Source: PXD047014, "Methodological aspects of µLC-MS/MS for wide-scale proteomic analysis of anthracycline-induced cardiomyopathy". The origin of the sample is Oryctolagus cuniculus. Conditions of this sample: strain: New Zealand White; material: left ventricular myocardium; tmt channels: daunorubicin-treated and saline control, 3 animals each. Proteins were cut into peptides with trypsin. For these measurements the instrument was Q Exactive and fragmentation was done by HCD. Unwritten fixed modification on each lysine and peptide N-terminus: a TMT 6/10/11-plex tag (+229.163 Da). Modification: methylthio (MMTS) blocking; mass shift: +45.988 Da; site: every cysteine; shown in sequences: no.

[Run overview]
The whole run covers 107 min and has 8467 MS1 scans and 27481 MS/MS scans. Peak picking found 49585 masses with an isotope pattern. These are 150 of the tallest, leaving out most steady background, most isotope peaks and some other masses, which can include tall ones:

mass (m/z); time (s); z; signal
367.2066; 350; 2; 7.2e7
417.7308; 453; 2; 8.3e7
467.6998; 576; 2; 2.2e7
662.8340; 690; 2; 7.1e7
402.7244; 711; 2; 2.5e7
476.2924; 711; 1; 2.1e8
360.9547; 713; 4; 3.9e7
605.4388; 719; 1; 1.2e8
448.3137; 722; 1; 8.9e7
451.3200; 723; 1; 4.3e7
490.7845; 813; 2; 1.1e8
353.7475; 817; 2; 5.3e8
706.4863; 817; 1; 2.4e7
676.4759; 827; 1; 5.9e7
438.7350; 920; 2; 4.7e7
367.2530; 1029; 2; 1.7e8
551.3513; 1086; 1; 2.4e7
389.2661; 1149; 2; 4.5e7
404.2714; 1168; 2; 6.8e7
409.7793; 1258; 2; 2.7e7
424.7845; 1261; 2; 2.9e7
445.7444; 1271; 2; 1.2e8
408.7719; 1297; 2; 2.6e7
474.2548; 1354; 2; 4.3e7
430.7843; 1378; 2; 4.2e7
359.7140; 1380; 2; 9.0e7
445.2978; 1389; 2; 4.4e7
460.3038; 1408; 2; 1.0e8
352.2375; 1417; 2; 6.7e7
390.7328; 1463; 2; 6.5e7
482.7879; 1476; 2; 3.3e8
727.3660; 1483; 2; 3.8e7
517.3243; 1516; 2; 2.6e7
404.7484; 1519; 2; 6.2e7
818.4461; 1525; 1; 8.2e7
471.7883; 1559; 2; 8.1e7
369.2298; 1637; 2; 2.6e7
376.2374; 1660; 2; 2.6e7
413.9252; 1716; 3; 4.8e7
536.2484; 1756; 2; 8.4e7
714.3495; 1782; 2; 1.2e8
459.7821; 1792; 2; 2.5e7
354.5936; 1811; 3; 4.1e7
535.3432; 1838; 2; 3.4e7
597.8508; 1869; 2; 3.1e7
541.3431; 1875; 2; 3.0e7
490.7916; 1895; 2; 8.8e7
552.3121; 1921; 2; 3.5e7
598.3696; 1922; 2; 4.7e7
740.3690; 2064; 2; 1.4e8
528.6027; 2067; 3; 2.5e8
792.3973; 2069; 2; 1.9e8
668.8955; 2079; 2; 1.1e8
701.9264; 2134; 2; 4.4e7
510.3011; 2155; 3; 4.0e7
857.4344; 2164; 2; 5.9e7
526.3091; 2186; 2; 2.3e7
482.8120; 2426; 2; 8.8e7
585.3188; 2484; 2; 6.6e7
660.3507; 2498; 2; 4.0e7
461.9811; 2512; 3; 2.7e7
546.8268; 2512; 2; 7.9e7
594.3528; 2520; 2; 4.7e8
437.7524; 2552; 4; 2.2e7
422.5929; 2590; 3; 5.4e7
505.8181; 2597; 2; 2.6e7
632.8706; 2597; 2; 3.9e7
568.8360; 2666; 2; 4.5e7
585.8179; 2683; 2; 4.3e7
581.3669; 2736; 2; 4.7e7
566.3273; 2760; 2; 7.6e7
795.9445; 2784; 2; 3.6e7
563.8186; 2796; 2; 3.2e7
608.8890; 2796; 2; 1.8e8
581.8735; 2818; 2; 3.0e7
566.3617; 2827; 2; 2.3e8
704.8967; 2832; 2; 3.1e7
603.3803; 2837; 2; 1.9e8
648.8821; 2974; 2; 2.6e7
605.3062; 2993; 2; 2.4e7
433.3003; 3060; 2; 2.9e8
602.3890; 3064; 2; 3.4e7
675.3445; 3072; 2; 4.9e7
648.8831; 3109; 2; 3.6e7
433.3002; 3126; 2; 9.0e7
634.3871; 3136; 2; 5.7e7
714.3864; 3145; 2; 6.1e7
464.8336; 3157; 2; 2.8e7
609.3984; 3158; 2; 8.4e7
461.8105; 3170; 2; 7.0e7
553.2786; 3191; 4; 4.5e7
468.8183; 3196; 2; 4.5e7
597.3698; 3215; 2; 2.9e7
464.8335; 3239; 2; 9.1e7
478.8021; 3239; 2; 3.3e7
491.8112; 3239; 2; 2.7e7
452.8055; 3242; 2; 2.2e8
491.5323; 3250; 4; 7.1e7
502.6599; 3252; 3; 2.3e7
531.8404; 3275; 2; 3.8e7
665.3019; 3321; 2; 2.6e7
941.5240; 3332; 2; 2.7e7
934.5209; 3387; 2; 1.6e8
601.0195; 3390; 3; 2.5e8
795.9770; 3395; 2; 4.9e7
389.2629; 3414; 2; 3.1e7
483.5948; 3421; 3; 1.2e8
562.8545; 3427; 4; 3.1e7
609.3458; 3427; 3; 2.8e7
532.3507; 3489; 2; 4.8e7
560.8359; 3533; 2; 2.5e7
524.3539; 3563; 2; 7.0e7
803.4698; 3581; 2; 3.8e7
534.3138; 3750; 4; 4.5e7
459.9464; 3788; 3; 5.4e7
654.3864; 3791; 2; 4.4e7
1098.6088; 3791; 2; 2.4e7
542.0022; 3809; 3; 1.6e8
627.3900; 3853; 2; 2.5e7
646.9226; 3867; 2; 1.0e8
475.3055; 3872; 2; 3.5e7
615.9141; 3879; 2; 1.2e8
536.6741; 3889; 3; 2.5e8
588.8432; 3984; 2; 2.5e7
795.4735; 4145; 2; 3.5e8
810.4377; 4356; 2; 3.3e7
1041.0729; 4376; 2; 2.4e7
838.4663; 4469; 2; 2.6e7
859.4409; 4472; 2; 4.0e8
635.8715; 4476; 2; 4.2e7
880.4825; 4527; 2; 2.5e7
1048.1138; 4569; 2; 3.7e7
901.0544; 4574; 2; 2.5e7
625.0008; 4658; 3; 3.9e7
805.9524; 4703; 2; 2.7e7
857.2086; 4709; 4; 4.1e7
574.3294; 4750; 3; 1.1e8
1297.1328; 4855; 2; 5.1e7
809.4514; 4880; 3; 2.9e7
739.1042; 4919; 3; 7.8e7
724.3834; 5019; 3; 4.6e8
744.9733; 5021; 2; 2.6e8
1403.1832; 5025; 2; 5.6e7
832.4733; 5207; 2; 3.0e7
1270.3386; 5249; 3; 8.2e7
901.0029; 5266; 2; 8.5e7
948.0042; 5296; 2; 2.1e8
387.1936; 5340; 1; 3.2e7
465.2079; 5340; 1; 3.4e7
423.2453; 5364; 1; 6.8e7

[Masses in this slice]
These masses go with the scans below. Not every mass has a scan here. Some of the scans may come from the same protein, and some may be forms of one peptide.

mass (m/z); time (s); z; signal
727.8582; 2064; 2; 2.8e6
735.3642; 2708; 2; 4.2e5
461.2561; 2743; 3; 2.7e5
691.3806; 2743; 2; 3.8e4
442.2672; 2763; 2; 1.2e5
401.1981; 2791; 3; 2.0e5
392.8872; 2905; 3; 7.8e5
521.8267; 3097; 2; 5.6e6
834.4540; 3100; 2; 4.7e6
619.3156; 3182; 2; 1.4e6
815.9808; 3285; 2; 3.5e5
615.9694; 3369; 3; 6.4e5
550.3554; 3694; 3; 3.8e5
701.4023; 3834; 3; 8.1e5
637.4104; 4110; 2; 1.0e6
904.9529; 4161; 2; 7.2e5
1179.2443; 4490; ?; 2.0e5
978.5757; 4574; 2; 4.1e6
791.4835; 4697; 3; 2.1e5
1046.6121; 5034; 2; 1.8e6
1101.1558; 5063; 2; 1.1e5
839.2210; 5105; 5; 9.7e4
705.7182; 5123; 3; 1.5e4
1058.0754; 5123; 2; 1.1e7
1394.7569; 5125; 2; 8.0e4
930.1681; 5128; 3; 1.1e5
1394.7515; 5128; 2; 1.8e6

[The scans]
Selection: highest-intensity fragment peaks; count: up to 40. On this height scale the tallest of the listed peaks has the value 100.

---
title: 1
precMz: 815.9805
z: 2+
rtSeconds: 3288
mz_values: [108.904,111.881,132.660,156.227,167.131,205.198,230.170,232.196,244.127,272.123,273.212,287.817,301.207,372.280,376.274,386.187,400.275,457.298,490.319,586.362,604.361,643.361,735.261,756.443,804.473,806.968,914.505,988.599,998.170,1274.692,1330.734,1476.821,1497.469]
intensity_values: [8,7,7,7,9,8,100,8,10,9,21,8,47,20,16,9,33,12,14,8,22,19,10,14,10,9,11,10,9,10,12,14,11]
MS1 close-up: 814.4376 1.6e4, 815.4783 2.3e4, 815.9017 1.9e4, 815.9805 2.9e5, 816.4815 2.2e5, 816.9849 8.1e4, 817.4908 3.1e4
Fragment ions: 376.274 [y1] | 490.319 [y2] | 604.361 [y3] | 804.473 [y5] | 988.599 [y7] | 1330.734 [y11] | 301.207 [b1] | 400.275 [b2] | 457.298 [b3] | 643.361 [b5] | 756.443 [b6] | 914.505 [b8] | 273.212 [a1] | 372.280 [a2] | 806.968 [precursor-H2O 2+] | 230.170 [whole tag]
Putative IDs: {"AVGGELASINNK": "99%"}
Protein: Macrophage mannose receptor 1 (MRC1, G1SJC1)

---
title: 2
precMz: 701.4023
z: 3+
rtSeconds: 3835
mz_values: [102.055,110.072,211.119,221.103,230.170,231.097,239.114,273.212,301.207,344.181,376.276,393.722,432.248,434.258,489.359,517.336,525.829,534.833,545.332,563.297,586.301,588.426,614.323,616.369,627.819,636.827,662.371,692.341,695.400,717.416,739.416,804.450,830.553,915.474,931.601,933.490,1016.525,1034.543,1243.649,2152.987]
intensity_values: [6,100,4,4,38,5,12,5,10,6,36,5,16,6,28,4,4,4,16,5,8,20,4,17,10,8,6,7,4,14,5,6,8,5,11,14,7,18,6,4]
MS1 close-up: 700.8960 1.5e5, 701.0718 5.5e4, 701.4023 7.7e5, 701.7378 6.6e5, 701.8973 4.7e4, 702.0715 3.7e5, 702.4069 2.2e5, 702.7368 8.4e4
Fragment ions: 376.276 [y1] | 489.359 [y2] | 588.426 [y3] | 830.553 [y5] | 931.601 [y6] | 534.833 [y7 2+] | 301.207 [b1] | 432.248 [b2] | 545.332 [b3] | 616.369 [b4] | 717.416 [b5] | 804.450 [b6] | 933.490 [b7] | 1034.543 [b8] | 586.301 [b9 2+] | 636.827 [b10 2+] | 525.829 [y7-H2O 2+] | 915.474 [b7-H2O] | 1016.525 [b8-H2O] | 627.819 [b10-H2O 2+] | 692.341 [b11-H2O 2+] | 273.212 [a1] | 517.336 [a3] | 695.400 [precursor-H2O 3+] | 211.119 [internal TH-CO] | 221.103 [internal TH-H2O] | 231.097 [internal ET] | 239.114 [internal TH] | 344.181 [internal TEL] | 102.055 [E immonium] | 110.072 [H immonium] | 230.170 [whole tag]
Putative IDs: {"AMIATSETHTELVIK": "99%"}
Protein: Titin (A0A5F9CAU8)

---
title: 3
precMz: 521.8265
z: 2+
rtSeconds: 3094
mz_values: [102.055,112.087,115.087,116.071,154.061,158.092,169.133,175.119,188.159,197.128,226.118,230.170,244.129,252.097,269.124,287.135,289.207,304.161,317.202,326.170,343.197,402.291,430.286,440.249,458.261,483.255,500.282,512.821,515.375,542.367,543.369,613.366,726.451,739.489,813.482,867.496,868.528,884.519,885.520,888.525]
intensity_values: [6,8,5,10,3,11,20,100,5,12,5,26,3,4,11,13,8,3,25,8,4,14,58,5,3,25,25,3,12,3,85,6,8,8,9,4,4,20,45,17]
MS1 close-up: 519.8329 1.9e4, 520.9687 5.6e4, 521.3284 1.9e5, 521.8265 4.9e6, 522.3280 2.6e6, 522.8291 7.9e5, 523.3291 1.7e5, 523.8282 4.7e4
Fragment ions: 175.119 [y1] | 304.161 [y2] | 500.282 [y4] | 613.366 [y5] | 726.451 [y6] | 317.202 [b1] | 430.286 [b2] | 543.369 [b3] | 739.489 [b5] | 868.528 [b6] | 158.092 [y1-NH3] | 287.135 [y2-NH3] | 483.255 [y4-NH3] | 289.207 [a1] | 402.291 [a2] | 515.375 [a3] | 512.821 [precursor-H2O 2+] | 169.133 [internal PV-CO] | 197.128 [internal PV] | 326.170 [internal PVE] | 102.055 [E immonium] | 112.087 [R-NH3 immonium] | 230.170 [whole tag]
Putative IDs: {"SLIPVER": "95%"}
Protein: Acyl-CoA thioesterase 4 (LOC100344509, G1SQ49)

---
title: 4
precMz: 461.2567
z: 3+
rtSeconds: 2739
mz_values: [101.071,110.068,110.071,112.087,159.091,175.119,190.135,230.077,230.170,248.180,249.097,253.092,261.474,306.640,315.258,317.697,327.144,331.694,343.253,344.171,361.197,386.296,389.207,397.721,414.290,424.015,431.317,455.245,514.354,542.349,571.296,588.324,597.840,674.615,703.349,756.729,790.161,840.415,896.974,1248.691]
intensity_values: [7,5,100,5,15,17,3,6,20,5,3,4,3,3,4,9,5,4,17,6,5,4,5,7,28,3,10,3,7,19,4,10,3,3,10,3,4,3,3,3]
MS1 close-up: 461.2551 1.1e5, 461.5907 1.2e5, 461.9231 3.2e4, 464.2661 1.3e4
Fragment ions: 175.119 [y1] | 361.197 [y2] | 588.324 [y4] | 703.349 [y5] | 840.415 [y6] | 343.253 [b1] | 414.290 [b2] | 542.349 [b3] | 397.721 [b5 2+] | 344.171 [y2-NH3] | 571.296 [y4-NH3] | 331.694 [b4-NH3 2+] | 389.207 [b5-NH3 2+] | 315.258 [a1] | 386.296 [a2] | 514.354 [a3] | 230.077 [internal DN] | 253.092 [internal HD] | 101.071 [Q immonium] | 110.071 [H immonium] | 112.087 [R-NH3 immonium] | 159.091 [W immonium] | 230.170 [whole tag]
Putative IDs: {"LAQHDNLWR": "99%"}
Protein: Mitochondrial dynamics protein MID51 (MIEF1, A0A5F9CLY4)

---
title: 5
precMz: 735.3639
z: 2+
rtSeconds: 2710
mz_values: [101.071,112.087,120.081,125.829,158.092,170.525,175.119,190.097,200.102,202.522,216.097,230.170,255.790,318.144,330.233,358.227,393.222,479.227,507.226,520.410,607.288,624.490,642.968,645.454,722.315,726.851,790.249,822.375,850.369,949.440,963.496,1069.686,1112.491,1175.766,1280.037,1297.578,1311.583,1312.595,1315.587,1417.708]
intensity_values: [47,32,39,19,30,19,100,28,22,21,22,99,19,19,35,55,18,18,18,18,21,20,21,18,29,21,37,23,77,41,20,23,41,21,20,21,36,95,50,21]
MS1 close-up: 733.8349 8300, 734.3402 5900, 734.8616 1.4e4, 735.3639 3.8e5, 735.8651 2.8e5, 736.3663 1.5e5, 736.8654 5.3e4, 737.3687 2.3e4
Fragment ions: 175.119 [y1] | 393.222 [y3] | 963.496 [y8] | 1112.491 [y9] | 358.227 [b1] | 507.226 [b2] | 722.315 [b4] | 850.369 [b5] | 949.440 [b6] | 158.092 [y1-NH3] | 330.233 [a1] | 479.227 [a2] | 607.288 [a3] | 822.375 [a5] | 726.851 [precursor-NH3 2+] | 200.102 [internal QA] | 216.097 [internal QS] | 101.071 [Q immonium] | 112.087 [R-NH3 immonium] | 120.081 [F immonium] | 230.170 [whole tag]
Putative IDs: {"QCQSQVQAFR": "95%"}
Protein: Cytochrome c oxidase assembly factor 4 homolog (COA4, G1T3L6)

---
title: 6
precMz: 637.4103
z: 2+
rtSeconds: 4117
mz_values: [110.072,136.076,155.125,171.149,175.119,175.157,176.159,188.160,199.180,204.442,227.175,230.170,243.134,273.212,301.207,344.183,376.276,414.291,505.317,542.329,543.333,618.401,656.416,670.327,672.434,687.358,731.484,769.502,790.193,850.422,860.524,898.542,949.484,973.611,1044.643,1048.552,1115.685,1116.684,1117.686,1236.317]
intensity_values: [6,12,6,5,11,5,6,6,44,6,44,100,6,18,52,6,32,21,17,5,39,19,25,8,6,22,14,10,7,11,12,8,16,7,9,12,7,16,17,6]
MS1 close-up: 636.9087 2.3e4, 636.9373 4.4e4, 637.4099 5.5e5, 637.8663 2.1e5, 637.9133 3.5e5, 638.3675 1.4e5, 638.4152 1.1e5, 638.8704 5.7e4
Fragment ions: 376.276 [y1] | 505.317 [y2] | 618.401 [y3] | 731.484 [y4] | 860.524 [y5] | 973.611 [y6] | 301.207 [b1] | 414.291 [b2] | 543.333 [b3] | 656.416 [b4] | 769.502 [b5] | 898.542 [b6] | 273.212 [a1] | 199.180 [internal LL-CO] | 227.175 [internal LL] | 243.134 [internal LE] | 230.170 [whole tag]
Putative IDs: {"ALELLEK": "50%", "AIELLEK": "50%"}
Mass alone cannot separate the I and L versions.
Protein: Rab-interacting lysosomal protein (RILP, G1SCJ2)

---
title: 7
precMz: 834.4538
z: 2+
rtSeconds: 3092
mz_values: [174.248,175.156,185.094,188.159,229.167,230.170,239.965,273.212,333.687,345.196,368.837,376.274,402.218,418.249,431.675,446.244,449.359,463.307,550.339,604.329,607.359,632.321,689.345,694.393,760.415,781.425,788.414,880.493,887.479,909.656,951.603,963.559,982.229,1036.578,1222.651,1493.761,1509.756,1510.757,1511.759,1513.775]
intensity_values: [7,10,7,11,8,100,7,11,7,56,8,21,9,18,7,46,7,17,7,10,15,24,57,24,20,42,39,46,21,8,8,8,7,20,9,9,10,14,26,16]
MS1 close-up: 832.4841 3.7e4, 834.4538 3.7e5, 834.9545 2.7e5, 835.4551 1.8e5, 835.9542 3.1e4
Fragment ions: 376.274 [y1] | 463.307 [y2] | 550.339 [y3] | 607.359 [y4] | 694.393 [y5] | 781.425 [y6] | 880.493 [y7] | 1036.578 [y9] | 1222.651 [y10] | 345.196 [b1] | 446.244 [b2] | 632.321 [b3] | 689.345 [b4] | 788.414 [b5] | 887.479 [b6] | 418.249 [a2] | 604.329 [a3] | 760.415 [a5] | 230.170 [whole tag]
Putative IDs: {"DTWGVVSSGSSK": "99%"}
Protein: Titin (A0A5F9CAU8)

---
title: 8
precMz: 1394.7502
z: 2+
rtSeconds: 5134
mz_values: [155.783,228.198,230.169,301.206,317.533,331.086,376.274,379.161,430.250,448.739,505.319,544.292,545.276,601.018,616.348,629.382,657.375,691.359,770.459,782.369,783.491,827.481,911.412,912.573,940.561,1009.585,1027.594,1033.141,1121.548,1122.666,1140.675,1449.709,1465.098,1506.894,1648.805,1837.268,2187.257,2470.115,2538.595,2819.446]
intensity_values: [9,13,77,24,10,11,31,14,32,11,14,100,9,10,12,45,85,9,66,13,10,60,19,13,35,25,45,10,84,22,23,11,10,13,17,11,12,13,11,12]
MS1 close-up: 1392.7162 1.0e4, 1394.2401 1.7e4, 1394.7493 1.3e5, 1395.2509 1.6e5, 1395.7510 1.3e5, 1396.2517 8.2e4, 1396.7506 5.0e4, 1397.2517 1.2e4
Fragment ions: 376.274 [y1] | 505.319 [y2] | 782.369 [y4] | 911.412 [y5] | 1121.548 [y7] | 1648.805 [y12] | 301.206 [b1] | 430.250 [b2] | 544.292 [b3] | 657.375 [b4] | 770.459 [b5] | 827.481 [b6] | 940.561 [b7] | 1027.594 [b8] | 1140.675 [b9] | 616.348 [y3-NH3] | 1009.585 [b8-H2O] | 1122.666 [b9-H2O] | 629.382 [a4] | 912.573 [a7] | 230.169 [whole tag]
Putative IDs: {"AENIIGLSLPDTTIPIECQEK": "99%"}
Protein: Titin (A0A5F9CAU8)

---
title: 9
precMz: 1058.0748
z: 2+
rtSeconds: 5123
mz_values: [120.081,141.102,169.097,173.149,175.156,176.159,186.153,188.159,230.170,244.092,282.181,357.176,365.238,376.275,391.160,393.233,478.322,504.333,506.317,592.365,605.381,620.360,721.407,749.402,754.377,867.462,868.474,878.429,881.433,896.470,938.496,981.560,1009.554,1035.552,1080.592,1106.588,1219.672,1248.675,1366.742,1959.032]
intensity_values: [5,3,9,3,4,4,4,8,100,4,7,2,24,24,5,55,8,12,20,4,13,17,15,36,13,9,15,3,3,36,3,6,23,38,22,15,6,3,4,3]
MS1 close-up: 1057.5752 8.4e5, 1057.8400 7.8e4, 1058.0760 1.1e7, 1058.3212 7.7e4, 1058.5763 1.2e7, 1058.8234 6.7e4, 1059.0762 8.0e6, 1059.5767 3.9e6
Fragment ions: 376.275 [y1] | 504.333 [y2] | 605.381 [y3] | 754.377 [y4] | 867.462 [y5] | 938.496 [y6] | 1035.552 [y7] | 1106.588 [y8] | 1219.672 [y9] | 1366.742 [y10] | 393.233 [b1] | 506.317 [b2] | 620.360 [b3] | 749.402 [b4] | 896.470 [b5] | 1009.554 [b6] | 1080.592 [b7] | 1248.675 [b9] | 365.238 [a1] | 478.322 [a2] | 592.365 [a3] | 721.407 [a4] | 868.474 [a5] | 981.560 [a6] | 141.102 [internal AP-CO] | 169.097 [internal AP] | 244.092 [internal NE] | 282.181 [internal LAP] | 357.176 [internal INE] | 391.160 [internal NEF] | 120.081 [F immonium] | 230.170 [whole tag]
Putative IDs: {"YINEFLAPALCTQK": "99%"}
Protein: phosphopyruvate hydratase (ENO1, U3KN85)

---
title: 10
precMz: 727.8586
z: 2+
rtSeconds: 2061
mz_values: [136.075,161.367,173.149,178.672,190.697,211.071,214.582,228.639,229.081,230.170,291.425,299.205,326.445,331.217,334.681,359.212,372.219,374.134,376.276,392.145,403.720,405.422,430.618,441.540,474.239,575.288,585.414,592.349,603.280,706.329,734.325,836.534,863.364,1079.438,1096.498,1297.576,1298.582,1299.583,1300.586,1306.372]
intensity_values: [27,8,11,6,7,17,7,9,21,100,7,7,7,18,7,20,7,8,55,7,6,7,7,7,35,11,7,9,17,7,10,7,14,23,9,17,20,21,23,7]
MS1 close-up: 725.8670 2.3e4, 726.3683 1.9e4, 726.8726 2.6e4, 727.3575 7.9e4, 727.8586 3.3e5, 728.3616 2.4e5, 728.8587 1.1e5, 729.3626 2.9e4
Fragment ions: 376.276 [y1] | 592.349 [y3] | 1096.498 [y7] | 359.212 [b1] | 474.239 [b2] | 603.280 [b3] | 734.325 [b4] | 863.364 [b5] | 1079.438 [b7] | 331.217 [a1] | 575.288 [a3] | 706.329 [a4] | 230.170 [whole tag]
Putative IDs: {"EDEMETDK": "99%"}
Protein: Proteasome activator complex subunit 2 (PSME2, G1SIH1)

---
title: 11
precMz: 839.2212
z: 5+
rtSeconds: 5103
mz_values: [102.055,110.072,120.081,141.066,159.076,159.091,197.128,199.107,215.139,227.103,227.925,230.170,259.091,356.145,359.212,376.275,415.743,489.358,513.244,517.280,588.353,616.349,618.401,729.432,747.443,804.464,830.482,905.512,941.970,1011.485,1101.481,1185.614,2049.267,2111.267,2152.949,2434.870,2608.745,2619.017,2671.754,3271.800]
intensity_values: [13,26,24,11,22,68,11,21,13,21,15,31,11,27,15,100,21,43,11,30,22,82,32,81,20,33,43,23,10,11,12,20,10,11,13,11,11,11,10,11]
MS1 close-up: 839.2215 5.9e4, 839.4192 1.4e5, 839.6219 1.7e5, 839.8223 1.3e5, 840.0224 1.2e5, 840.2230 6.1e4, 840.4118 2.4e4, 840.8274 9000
Fragment ions: 376.275 [y1] | 489.358 [y2] | 618.401 [y3] | 747.443 [y4] | 804.464 [y5] | 905.512 [y6] | 359.212 [b1] | 517.280 [b3] | 616.349 [b4] | 729.432 [b5] | 830.482 [b6] | 1185.614 [b9] | 941.970 [b16 2+] | 588.353 [a4] | 141.066 [internal TG-H2O] | 159.076 [internal TG] | 197.128 [internal IT-H2O] | 199.107 [internal TP] | 215.139 [internal IT] | 227.103 [internal PE] | 259.091 [internal EE] | 356.145 [internal PEE] | 513.244 [internal PTWQ] | 102.055 [E immonium] | 110.072 [H immonium] | 120.081 [F immonium] | 159.091 [W immonium] | 230.170 [whole tag]
Putative IDs: {"ETGVITPEEFVAAGDHLVHHCPTWQWATGEELK": "90%"}
Protein: Ubiquitin-like-conjugating enzyme ATG3 (ATG3, G1T9W9)

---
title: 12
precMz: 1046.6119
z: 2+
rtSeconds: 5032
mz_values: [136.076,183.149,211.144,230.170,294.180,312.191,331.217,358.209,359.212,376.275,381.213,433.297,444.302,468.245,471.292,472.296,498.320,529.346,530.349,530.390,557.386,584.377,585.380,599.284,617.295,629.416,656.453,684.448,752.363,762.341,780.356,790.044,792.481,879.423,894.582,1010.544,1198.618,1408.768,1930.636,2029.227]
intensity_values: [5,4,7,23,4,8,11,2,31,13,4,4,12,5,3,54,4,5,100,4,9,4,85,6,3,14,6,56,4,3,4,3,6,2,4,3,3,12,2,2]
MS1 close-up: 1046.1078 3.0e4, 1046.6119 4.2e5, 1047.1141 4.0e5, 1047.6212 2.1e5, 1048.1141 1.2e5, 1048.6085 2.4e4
Fragment ions: 376.275 [y1] | 433.297 [y2] | 530.349 [y3] | 629.416 [y4] | 792.481 [y5] | 1010.544 [y7] | 1408.768 [y11] | 359.212 [b1] | 472.296 [b2] | 585.380 [b3] | 684.448 [b4] | 894.582 [b6] | 331.217 [a1] | 444.302 [a2] | 557.386 [a3] | 656.453 [a4] | 183.149 [internal PL-CO] | 211.144 [internal PL] | 294.180 [internal PLT-H2O] | 312.191 [internal PLT] | 617.295 [internal PLTSSM] | 136.076 [Y immonium] | 230.170 [whole tag]
Putative IDs: {"ELLVPLTSSMYVPGK": "99%"}
Protein: Prefoldin subunit 5 (PFDN5, G1T0Z8)

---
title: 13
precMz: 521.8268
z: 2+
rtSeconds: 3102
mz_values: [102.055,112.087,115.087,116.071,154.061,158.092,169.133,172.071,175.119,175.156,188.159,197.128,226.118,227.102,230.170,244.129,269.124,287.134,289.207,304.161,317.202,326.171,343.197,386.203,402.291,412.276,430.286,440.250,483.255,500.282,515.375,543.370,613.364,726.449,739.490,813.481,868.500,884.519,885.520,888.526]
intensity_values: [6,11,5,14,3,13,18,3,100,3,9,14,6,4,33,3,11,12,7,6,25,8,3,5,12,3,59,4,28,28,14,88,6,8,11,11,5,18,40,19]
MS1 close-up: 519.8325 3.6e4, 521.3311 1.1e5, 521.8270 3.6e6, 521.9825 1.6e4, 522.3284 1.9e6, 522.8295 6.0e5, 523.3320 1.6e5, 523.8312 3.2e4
The same precursor as scan 3 and at about the same time. Recurring here: scan 3's b2, b3, b5, y1, y2, y4, y5 and y6.
Fragment ions: 175.119 [y1] | 304.161 [y2] | 500.282 [y4] | 613.364 [y5] | 726.449 [y6] | 317.202 [b1] | 430.286 [b2] | 543.370 [b3] | 739.490 [b5] | 158.092 [y1-NH3] | 287.134 [y2-NH3] | 386.203 [y3-NH3] | 483.255 [y4-NH3] | 412.276 [b2-H2O] | 289.207 [a1] | 402.291 [a2] | 515.375 [a3] | 169.133 [internal PV-CO] | 197.128 [internal PV] | 326.171 [internal PVE] | 102.055 [E immonium] | 112.087 [R-NH3 immonium] | 230.170 [whole tag]
Putative IDs: {"SLIPVER": "95%"}
Protein: Acyl-CoA thioesterase 4 (LOC100344509, G1SQ49)

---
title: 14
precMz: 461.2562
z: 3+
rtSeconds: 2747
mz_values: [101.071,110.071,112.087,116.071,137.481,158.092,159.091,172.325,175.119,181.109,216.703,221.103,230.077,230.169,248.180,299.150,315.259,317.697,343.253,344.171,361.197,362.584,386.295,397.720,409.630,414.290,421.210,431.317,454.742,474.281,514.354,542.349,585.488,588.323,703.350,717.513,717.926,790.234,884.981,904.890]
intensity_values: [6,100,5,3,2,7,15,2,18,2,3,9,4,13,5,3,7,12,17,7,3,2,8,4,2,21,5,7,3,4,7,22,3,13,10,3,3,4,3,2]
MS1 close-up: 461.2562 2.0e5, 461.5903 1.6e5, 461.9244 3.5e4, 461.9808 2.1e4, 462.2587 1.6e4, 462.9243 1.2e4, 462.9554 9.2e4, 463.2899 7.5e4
Same precursor as scan 4 and at about the same time. The peaks in common include that scan's b1, b2, b3, b5 2+, y1, y2, y4 and y5.
Fragment ions: 175.119 [y1] | 361.197 [y2] | 474.281 [y3] | 588.323 [y4] | 703.350 [y5] | 343.253 [b1] | 414.290 [b2] | 542.349 [b3] | 397.720 [b5 2+] | 454.742 [b6 2+] | 158.092 [y1-NH3] | 344.171 [y2-NH3] | 315.259 [a1] | 386.295 [a2] | 514.354 [a3] | 230.077 [internal DN] | 101.071 [Q immonium] | 110.071 [H immonium] | 112.087 [R-NH3 immonium] | 159.091 [W immonium] | 230.169 [whole tag]
Putative IDs: {"LAQHDNLWR": "99%"}
Protein: Mitochondrial dynamics protein MID51 (MIEF1, A0A5F9CLY4)

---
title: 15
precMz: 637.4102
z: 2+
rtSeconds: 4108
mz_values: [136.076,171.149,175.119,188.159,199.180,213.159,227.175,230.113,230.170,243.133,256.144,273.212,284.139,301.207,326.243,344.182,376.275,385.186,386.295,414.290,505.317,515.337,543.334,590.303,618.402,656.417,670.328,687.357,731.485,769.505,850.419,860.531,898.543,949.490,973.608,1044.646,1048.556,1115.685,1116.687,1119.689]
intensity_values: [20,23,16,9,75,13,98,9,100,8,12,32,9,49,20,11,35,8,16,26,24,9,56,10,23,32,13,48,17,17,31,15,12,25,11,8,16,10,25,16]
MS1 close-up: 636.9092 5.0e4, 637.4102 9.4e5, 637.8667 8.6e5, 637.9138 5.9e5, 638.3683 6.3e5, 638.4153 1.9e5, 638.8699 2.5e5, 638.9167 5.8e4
Fragment ions: 376.275 [y1] | 505.317 [y2] | 618.402 [y3] | 731.485 [y4] | 860.531 [y5] | 973.608 [y6] | 301.207 [b1] | 414.290 [b2] | 543.334 [b3] | 656.417 [b4] | 769.505 [b5] | 898.543 [b6] | 273.212 [a1] | 386.295 [a2] | 515.337 [a3] | 230.170 [whole tag]
Putative IDs: {"ALELLEK": "50%", "AIELLEK": "50%"}
Mass alone cannot separate the I and L versions.
Protein: Rab-interacting lysosomal protein (RILP, G1SCJ2)

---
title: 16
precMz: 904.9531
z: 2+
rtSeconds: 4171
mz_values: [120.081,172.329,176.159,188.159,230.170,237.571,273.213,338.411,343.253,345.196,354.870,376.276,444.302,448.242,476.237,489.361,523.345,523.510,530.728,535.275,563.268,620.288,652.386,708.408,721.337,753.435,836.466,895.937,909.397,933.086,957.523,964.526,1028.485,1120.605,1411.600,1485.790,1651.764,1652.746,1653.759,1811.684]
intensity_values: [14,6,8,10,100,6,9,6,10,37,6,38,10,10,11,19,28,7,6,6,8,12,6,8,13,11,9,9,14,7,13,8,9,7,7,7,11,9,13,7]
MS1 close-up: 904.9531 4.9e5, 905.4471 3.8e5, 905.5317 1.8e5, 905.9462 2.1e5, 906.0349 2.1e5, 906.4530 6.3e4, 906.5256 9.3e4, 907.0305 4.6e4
Fragment ions: 376.276 [y1] | 523.345 [y2] | 652.386 [y3] | 753.435 [y4] | 957.523 [y6] | 345.196 [b1] | 476.237 [b2] | 563.268 [b3] | 620.288 [b4] | 721.337 [b5] | 909.397 [b7] | 448.242 [a2] | 535.275 [a3] | 895.937 [precursor-H2O 2+] | 120.081 [F immonium] | 230.170 [whole tag]
Putative IDs: {"DMSGTMGFTEFK": "99%"}
Protein: EF-hand domain-containing protein (SRI, G1T9I4)

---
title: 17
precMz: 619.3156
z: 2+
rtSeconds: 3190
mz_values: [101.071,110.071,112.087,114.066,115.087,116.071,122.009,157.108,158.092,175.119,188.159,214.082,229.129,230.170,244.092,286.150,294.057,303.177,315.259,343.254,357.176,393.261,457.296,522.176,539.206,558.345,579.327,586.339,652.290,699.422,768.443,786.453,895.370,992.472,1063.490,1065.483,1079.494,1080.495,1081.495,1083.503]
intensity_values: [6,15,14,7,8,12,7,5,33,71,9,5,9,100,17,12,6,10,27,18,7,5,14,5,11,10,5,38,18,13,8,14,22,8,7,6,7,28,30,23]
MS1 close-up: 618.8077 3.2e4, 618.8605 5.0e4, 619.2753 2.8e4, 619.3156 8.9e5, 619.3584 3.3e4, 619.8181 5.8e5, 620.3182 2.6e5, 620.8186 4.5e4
Fragment ions: 175.119 [y1] | 303.177 [y3] | 539.206 [y5] | 652.290 [y6] | 895.370 [y8] | 343.254 [b1] | 457.296 [b2] | 586.339 [b3] | 699.422 [b4] | 786.453 [b5] | 992.472 [b7] | 157.108 [y1-H2O] | 158.092 [y1-NH3] | 229.129 [y2-NH3] | 286.150 [y3-NH3] | 522.176 [y5-NH3] | 768.443 [b5-H2O] | 315.259 [a1] | 558.345 [a3] | 244.092 [internal NE] | 294.057 [internal SCG] | 357.176 [internal NEI] | 112.087 [R-NH3 immonium] | 230.170 [whole tag]
Putative IDs: {"INEISCGAR": "99%"}
Protein: Very low-density lipoprotein receptor (VLDLR, P35953)

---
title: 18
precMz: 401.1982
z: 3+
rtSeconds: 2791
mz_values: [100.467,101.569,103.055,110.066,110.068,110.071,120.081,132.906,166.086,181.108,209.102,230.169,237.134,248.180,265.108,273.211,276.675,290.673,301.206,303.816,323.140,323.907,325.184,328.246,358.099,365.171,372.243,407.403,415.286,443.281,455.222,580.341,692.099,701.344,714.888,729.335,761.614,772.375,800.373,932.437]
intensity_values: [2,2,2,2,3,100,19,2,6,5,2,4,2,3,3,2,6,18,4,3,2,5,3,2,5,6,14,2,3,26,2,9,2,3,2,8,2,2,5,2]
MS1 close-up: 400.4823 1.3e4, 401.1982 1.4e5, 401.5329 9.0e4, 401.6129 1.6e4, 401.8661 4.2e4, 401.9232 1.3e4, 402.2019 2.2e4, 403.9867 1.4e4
Fragment ions: 166.086 [y1] | 301.206 [b1] | 372.243 [b2] | 443.281 [b3] | 580.341 [b4] | 290.673 [b4 2+] | 729.335 [b5] | 365.171 [b5 2+] | 800.373 [b6] | 273.211 [a1] | 415.286 [a3] | 701.344 [a5] | 772.375 [a6] | 181.108 [internal AH-CO] | 209.102 [internal AH] | 237.134 [internal HV] | 358.099 [internal AHC] | 110.071 [H immonium] | 120.081 [F immonium] | 230.169 [whole tag]
Putative IDs: {"AAAHCAHVF": "99%"}
Protein: Glycogen [starch] synthase, muscle (GYS1, P13834)

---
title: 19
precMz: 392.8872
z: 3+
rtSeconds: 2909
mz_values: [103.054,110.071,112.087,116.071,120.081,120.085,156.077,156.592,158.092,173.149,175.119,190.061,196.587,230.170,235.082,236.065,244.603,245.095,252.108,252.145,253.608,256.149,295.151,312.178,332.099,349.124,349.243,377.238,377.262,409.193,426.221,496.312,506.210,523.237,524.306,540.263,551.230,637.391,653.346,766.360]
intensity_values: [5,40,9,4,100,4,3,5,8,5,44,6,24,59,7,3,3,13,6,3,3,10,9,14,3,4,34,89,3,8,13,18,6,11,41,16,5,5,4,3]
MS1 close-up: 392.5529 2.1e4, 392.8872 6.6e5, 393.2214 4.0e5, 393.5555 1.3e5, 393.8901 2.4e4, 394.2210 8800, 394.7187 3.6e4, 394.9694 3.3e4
Fragment ions: 175.119 [y1] | 312.178 [y2] | 156.592 [y2 2+] | 426.221 [y3] | 540.263 [y4] | 653.346 [y5] | 377.238 [b1] | 524.306 [b2] | 637.391 [b3] | 158.092 [y1-NH3] | 295.151 [y2-NH3] | 409.193 [y3-NH3] | 523.237 [y4-NH3] | 349.243 [a1] | 496.312 [a2] | 252.108 [internal NH] | 110.071 [H immonium] | 112.087 [R-NH3 immonium] | 120.081 [F immonium] | 230.170 [whole tag]
Putative IDs: {"FFLNNHR": "99%"}
Protein: Mannose-binding protein C (MBL2, G1T3Z1)

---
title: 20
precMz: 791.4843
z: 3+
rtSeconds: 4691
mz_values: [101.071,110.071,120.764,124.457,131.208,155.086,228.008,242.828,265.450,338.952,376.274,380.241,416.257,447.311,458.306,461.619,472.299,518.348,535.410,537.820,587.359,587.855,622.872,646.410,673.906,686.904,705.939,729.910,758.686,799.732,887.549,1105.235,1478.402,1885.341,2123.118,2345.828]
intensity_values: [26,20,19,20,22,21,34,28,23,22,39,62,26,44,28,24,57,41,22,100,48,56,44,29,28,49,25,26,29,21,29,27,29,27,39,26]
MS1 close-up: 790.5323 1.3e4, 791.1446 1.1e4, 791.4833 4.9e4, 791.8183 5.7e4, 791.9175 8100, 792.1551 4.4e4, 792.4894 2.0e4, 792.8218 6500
Fragment ions: 376.274 [y1] | 447.311 [y2] | 518.348 [y3] | 646.410 [y4] | 887.549 [y7] | 380.241 [b3 2+] | 472.299 [b5 2+] | 537.820 [b6 2+] | 587.359 [b7 2+] | 622.872 [b8 2+] | 686.904 [b9 2+] | 101.071 [Q immonium] | 587.855 [b7 2+ isotope]
Putative IDs: {"KGDALMVAQLAGIQAAK": "99%"}
Protein: Molybdenum cofactor synthesis 1 (MOCS1, G1SRG7)

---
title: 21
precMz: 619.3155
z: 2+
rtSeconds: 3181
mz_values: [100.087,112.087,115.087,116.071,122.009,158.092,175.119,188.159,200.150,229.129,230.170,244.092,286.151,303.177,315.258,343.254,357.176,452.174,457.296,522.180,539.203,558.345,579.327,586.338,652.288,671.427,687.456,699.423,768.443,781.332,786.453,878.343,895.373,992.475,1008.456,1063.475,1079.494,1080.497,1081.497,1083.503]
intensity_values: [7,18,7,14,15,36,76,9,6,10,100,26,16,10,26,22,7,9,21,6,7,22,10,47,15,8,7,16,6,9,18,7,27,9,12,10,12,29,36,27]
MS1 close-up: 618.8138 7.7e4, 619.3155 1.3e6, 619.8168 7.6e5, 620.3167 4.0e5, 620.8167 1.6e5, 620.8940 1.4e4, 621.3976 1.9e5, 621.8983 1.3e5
The same precursor as scan 17 and at about the same time. The peaks in common include that scan's b4, b5, b7, y1, y3, y5, y6 and y8.
Fragment ions: 175.119 [y1] | 303.177 [y3] | 452.174 [y4] | 539.203 [y5] | 652.288 [y6] | 781.332 [y7] | 895.373 [y8] | 343.254 [b1] | 457.296 [b2] | 586.338 [b3] | 699.423 [b4] | 786.453 [b5] | 992.475 [b7] | 158.092 [y1-NH3] | 229.129 [y2-NH3] | 286.151 [y3-NH3] | 522.180 [y5-NH3] | 878.343 [y8-NH3] | 768.443 [b5-H2O] | 315.258 [a1] | 558.345 [a3] | 671.427 [a4] | 244.092 [internal NE] | 357.176 [internal NEI] | 112.087 [R-NH3 immonium] | 230.170 [whole tag]
Putative IDs: {"INEISCGAR": "99%"}
Protein: Very low-density lipoprotein receptor (VLDLR, P35953)

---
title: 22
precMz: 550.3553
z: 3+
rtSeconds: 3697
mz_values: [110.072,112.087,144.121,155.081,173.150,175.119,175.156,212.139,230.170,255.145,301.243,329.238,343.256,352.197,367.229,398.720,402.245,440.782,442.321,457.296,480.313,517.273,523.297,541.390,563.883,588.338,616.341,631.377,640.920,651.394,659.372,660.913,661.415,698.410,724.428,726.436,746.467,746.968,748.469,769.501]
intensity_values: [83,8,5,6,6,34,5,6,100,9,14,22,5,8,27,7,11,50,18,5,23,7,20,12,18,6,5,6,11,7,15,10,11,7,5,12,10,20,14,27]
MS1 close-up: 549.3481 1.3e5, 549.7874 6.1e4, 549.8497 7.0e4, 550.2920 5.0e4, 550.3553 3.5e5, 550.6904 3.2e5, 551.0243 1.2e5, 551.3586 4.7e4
Fragment ions: 175.119 [y1] | 523.297 [y5] | 440.782 [y6 2+] | 660.913 [y10 2+] | 329.238 [b1] | 442.321 [b2] | 541.390 [b3] | 769.501 [b5] | 563.883 [b6 2+] | 640.920 [b8 2+] | 255.145 [y2-NH3] | 352.197 [y3-NH3] | 301.243 [a1] | 112.087 [R-NH3 immonium] | 230.170 [whole tag] | 661.415 [y10 2+ isotope]
Putative IDs: {"VLVLDKPGPPR": "99%"}
Protein: Titin (A0A5F9CAU8)

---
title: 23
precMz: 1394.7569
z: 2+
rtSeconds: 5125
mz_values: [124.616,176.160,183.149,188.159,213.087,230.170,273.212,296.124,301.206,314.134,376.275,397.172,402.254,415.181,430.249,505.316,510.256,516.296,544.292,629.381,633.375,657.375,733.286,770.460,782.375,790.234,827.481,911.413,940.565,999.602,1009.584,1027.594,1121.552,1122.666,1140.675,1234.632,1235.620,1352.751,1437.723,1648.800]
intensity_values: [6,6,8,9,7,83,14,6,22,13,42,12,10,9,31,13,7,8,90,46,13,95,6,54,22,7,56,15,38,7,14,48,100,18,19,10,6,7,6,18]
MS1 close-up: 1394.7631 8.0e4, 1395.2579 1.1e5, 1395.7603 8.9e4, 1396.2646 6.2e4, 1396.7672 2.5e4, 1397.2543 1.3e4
Same precursor as scan 8 and at about the same time. Shared peaks include that scan's b8, b9, y1, y2, y4, y5, y7 and y12.
Fragment ions: 376.275 [y1] | 505.316 [y2] | 633.375 [y3] | 782.375 [y4] | 911.413 [y5] | 1121.552 [y7] | 1234.632 [y8] | 1648.800 [y12] | 301.206 [b1] | 430.249 [b2] | 544.292 [b3] | 657.375 [b4] | 770.460 [b5] | 827.481 [b6] | 940.565 [b7] | 1027.594 [b8] | 1140.675 [b9] | 1352.751 [b11] | 1009.584 [b8-H2O] | 1122.666 [b9-H2O] | 273.212 [a1] | 402.254 [a2] | 516.296 [a3] | 629.381 [a4] | 999.602 [a8] | 213.087 [internal PD] | 296.124 [internal PDT-H2O] | 314.134 [internal PDT] | 415.181 [internal PDTT] | 230.170 [whole tag]
Putative IDs: {"AENIIGLSLPDTTIPIECQEK": "90%"}
Protein: Titin (A0A5F9CAU8)

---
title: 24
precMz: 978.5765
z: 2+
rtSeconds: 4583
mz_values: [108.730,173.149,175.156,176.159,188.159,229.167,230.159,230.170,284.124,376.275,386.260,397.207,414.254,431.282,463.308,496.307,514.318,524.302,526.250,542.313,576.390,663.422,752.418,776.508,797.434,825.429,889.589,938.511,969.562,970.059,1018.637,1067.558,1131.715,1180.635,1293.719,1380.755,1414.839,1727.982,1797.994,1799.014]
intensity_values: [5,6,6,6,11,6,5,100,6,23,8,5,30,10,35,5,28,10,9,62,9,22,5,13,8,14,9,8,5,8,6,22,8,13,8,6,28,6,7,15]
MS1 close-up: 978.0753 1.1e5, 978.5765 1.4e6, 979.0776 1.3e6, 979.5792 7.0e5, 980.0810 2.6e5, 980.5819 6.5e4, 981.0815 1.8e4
Fragment ions: 376.275 [y1] | 463.308 [y2] | 576.390 [y3] | 663.422 [y4] | 776.508 [y5] | 889.589 [y6] | 1018.637 [y7] | 1131.715 [y8] | 1414.839 [y11] | 414.254 [b2] | 542.313 [b3] | 825.429 [b6] | 938.511 [b7] | 1067.558 [b8] | 1180.635 [b9] | 1293.719 [b10] | 1380.755 [b11] | 524.302 [b3-H2O] | 386.260 [a2] | 514.318 [a3] | 797.434 [a6] | 969.562 [precursor-H2O 2+] | 970.059 [precursor-NH3 2+] | 284.124 [internal PGE] | 397.207 [internal PGEL] | 526.250 [internal PGELE] | 230.170 [whole tag]
Putative IDs: {"PSQPGELEILSISK": "99%"}
Protein: Titin (A0A5F9CAU8)

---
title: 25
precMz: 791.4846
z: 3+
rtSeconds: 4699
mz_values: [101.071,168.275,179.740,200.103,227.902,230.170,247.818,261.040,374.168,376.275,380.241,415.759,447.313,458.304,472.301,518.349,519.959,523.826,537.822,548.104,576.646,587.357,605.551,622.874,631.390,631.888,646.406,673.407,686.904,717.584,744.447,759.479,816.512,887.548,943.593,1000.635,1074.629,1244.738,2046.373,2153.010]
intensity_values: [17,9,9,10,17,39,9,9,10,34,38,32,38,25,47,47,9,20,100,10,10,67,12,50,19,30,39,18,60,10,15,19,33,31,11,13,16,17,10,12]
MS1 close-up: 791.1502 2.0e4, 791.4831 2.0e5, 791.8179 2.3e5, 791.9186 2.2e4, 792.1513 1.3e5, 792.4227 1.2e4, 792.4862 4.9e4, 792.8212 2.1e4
The same precursor as scan 20 and at about the same time. The peaks in common include that scan's b7 2+, b8 2+, b9 2+, y1, y2, y3, y4 and y7.
Fragment ions: 376.275 [y1] | 447.313 [y2] | 518.349 [y3] | 646.406 [y4] | 816.512 [y6] | 887.548 [y7] | 1000.635 [y8] | 759.479 [b3] | 380.241 [b3 2+] | 415.759 [b4 2+] | 943.593 [b5] | 472.301 [b5 2+] | 1074.629 [b6] | 537.822 [b6 2+] | 587.357 [b7 2+] | 1244.738 [b8] | 622.874 [b8 2+] | 686.904 [b9 2+] | 200.103 [internal AQ] | 101.071 [Q immonium] | 230.170 [whole tag]
Putative IDs: {"KGDALMVAQLAGIQAAK": "99%"}
Protein: Molybdenum cofactor synthesis 1 (MOCS1, G1SRG7)

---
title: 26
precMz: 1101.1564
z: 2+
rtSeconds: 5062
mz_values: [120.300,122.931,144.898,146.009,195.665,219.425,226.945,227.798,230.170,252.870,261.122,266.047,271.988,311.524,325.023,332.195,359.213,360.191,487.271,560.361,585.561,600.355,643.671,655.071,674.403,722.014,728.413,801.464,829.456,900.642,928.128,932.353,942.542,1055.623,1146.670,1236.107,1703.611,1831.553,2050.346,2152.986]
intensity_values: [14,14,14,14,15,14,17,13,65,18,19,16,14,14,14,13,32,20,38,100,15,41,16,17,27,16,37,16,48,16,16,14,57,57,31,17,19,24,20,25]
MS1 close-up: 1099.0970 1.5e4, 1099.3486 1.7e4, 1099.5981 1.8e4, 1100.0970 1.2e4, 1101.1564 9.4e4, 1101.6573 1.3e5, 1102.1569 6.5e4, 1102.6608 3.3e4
Fragment ions: 560.361 [y3] | 674.403 [y4] | 1146.670 [y8] | 359.213 [b1] | 487.271 [b2] | 600.355 [b3] | 728.413 [b4] | 829.456 [b5] | 942.542 [b6] | 1055.623 [b7] | 801.464 [a5] | 261.122 [internal PY] | 360.191 [internal PYV] | 230.170 [whole tag]
Putative IDs: {"EQLQTLIPYVLNPSK": "99%"}
Protein: Atlastin GTPase 3 (ATL3, G1TF32)

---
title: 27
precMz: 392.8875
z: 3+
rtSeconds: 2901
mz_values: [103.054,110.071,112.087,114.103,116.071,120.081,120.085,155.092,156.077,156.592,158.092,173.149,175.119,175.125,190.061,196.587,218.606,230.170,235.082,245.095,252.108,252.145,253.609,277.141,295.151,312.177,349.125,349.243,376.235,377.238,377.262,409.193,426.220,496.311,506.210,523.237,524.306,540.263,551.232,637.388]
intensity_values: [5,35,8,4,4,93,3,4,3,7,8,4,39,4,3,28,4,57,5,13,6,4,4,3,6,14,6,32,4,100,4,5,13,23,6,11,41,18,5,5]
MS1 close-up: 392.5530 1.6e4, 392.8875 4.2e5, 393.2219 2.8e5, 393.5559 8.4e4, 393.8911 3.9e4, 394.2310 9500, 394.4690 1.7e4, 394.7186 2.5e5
The same precursor as scan 19 and at about the same time. Recurring here: that scan's b1, b2, b3, y1, y2, y2 2+, y3 and y4.
Fragment ions: 175.119 [y1] | 312.177 [y2] | 156.592 [y2 2+] | 426.220 [y3] | 540.263 [y4] | 377.238 [b1] | 524.306 [b2] | 637.388 [b3] | 158.092 [y1-NH3] | 295.151 [y2-NH3] | 409.193 [y3-NH3] | 523.237 [y4-NH3] | 349.243 [a1] | 496.311 [a2] | 252.108 [internal NH] | 110.071 [H immonium] | 112.087 [R-NH3 immonium] | 120.081 [F immonium] | 230.170 [whole tag]
Putative IDs: {"FFLNNHR": "99%"}
Protein: Mannose-binding protein C (MBL2, G1T3Z1)

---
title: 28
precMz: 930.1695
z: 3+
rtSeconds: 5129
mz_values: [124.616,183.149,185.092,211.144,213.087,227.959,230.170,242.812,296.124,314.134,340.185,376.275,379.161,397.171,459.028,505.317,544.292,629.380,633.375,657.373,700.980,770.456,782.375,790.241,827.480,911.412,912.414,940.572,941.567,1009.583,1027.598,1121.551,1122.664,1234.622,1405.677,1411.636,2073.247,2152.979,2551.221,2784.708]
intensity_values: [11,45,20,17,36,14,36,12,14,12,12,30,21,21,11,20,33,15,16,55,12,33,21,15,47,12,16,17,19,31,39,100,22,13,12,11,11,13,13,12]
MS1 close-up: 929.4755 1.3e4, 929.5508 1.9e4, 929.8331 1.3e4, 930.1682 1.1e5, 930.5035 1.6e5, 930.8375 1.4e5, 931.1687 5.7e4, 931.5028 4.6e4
Same neutral mass as scan 8, at another charge and at about the same time. The peaks in common include scan 8's b6, b7, b8, y1, y2, y4, y5 and y7.
Fragment ions: 376.275 [y1] | 505.317 [y2] | 633.375 [y3] | 782.375 [y4] | 911.412 [y5] | 1121.551 [y7] | 544.292 [b3] | 657.373 [b4] | 770.456 [b5] | 827.480 [b6] | 940.572 [b7] | 1027.598 [b8] | 1009.583 [b8-H2O] | 1122.664 [b9-H2O] | 629.380 [a4] | 183.149 [internal LP-CO] | 185.092 [internal PD-CO] | 211.144 [internal LP] | 213.087 [internal PD] | 296.124 [internal PDT-H2O] | 314.134 [internal PDT] | 340.185 [internal PIE] | 230.170 [whole tag] | 941.567 [b7 isotope]
Putative IDs: {"AENIIGLSLPDTTIPIECQEK": "99%"}
Protein: Titin (A0A5F9CAU8)

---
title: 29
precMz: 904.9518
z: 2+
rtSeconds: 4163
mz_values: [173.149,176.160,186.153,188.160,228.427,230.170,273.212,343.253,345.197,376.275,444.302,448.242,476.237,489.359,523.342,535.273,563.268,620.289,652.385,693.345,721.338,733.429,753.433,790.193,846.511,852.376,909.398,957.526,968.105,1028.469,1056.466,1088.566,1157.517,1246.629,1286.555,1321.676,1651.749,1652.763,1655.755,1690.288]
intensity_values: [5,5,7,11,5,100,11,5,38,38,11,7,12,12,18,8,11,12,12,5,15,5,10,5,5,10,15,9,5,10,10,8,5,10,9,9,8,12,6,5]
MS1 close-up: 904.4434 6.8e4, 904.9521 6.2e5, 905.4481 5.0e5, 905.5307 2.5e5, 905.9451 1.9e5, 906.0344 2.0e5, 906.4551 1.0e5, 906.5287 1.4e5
Same precursor as scan 16 and at about the same time. The peaks in common include scan 16's b4, b5, b7, y1, y2, y3, y4 and y6.
Fragment ions: 376.275 [y1] | 523.342 [y2] | 652.385 [y3] | 753.433 [y4] | 957.526 [y6] | 1088.566 [y7] | 1246.629 [y9] | 345.197 [b1] | 476.237 [b2] | 563.268 [b3] | 620.289 [b4] | 721.338 [b5] | 852.376 [b6] | 909.398 [b7] | 1056.466 [b8] | 1157.517 [b9] | 1286.555 [b10] | 448.242 [a2] | 535.273 [a3] | 693.345 [a5] | 1028.469 [a8] | 230.170 [whole tag]
Putative IDs: {"DMSGTMGFTEFK": "99%"}
Protein: EF-hand domain-containing protein (SRI, G1T9I4)

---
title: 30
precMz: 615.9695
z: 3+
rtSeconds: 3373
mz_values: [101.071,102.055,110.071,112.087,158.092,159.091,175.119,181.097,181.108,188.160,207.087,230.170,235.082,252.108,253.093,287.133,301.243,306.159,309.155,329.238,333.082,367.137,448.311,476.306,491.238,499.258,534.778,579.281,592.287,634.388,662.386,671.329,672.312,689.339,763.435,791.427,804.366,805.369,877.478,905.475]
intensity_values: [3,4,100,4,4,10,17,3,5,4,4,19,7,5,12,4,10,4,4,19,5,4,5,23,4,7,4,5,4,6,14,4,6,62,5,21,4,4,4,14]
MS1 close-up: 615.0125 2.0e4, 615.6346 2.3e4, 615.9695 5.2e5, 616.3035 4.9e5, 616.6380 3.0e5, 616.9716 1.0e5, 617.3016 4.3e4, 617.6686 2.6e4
Fragment ions: 175.119 [y1] | 306.159 [y2] | 491.238 [y4] | 592.287 [y5] | 689.339 [y6] | 804.366 [y7] | 329.238 [b1] | 476.306 [b2] | 662.386 [b3] | 791.427 [b4] | 905.475 [b5] | 579.281 [b7 2+] | 158.092 [y1-NH3] | 671.329 [y6-H2O] | 672.312 [y6-NH3] | 301.243 [a1] | 448.311 [a2] | 634.388 [a3] | 763.435 [a4] | 877.478 [a5] | 252.108 [internal NH] | 253.093 [internal HD] | 287.133 [internal TQG] | 367.137 [internal NHD] | 101.071 [Q immonium] | 102.055 [E immonium] | 110.071 [H immonium] | 112.087 [R-NH3 immonium] | 159.091 [W immonium] | 230.170 [whole tag]
Putative IDs: {"VFWENHDPTQGMR": "99%"}
Protein: Mitochondrial peptide methionine sulfoxide reductase (MSRA, G1SJJ9)

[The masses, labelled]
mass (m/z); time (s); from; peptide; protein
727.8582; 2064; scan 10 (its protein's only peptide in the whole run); EDEMETDK; PSME2 (rests on one peptide)
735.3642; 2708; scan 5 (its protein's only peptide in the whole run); QCQSQVQAFR; COA4 (rests on one peptide)
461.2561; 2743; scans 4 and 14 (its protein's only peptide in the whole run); LAQHDNLWR; MIEF1 (rests on one peptide)
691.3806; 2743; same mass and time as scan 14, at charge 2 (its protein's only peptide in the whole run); LAQHDNLWR; MIEF1 (rests on one peptide)
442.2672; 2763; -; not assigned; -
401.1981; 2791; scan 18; AAAHCAHVF; GYS1
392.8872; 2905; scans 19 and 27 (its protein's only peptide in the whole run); FFLNNHR; MBL2 (rests on one peptide)
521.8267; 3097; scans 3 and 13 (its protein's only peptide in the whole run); SLIPVER; Acyl-CoA thioesterase 4 (G1SQ49) (rests on one peptide)
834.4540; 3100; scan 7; DTWGVVSSGSSK; Titin (A0A5F9CAU8)
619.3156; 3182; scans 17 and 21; INEISCGAR; VLDLR
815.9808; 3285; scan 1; AVGGELASINNK; MRC1
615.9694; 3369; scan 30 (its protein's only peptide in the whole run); VFWENHDPTQGMR; MSRA (rests on one peptide)
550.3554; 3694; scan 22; VLVLDKPGPPR; Titin (A0A5F9CAU8)
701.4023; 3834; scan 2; AMIATSETHTELVIK; Titin (A0A5F9CAU8)
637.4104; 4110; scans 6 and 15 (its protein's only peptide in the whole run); ALELLEK (I or L uncertain); RILP (rests on one peptide)
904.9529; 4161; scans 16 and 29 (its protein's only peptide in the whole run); DMSGTMGFTEFK; SRI (rests on one peptide)
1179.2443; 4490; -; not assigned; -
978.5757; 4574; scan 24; PSQPGELEILSISK; Titin (A0A5F9CAU8)
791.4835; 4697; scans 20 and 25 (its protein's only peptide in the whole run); KGDALMVAQLAGIQAAK; MOCS1 (rests on one peptide)
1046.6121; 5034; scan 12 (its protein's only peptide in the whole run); ELLVPLTSSMYVPGK; PFDN5 (rests on one peptide)
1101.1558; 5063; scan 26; EQLQTLIPYVLNPSK; ATL3
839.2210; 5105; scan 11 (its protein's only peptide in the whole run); ETGVITPEEFVAAGDHLVHHCPTWQWATGEELK; ATG3 (rests on one peptide)
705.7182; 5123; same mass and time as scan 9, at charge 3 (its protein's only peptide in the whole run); YINEFLAPALCTQK; ENO1 (rests on one peptide)
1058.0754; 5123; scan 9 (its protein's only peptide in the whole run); YINEFLAPALCTQK; ENO1 (rests on one peptide)
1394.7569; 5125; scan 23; AENIIGLSLPDTTIPIECQEK; Titin (A0A5F9CAU8)
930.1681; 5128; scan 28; AENIIGLSLPDTTIPIECQEK; Titin (A0A5F9CAU8)
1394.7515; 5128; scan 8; AENIIGLSLPDTTIPIECQEK; Titin (A0A5F9CAU8)

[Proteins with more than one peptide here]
- Scans 2, 7, 8, 22, 23, 24 and 28: 5 peptides of Titin (A0A5F9CAU8). These scans cover residues 81-91, 261-281, 426-437, 2023-2037 and 2273-2286 of its 2737 residues.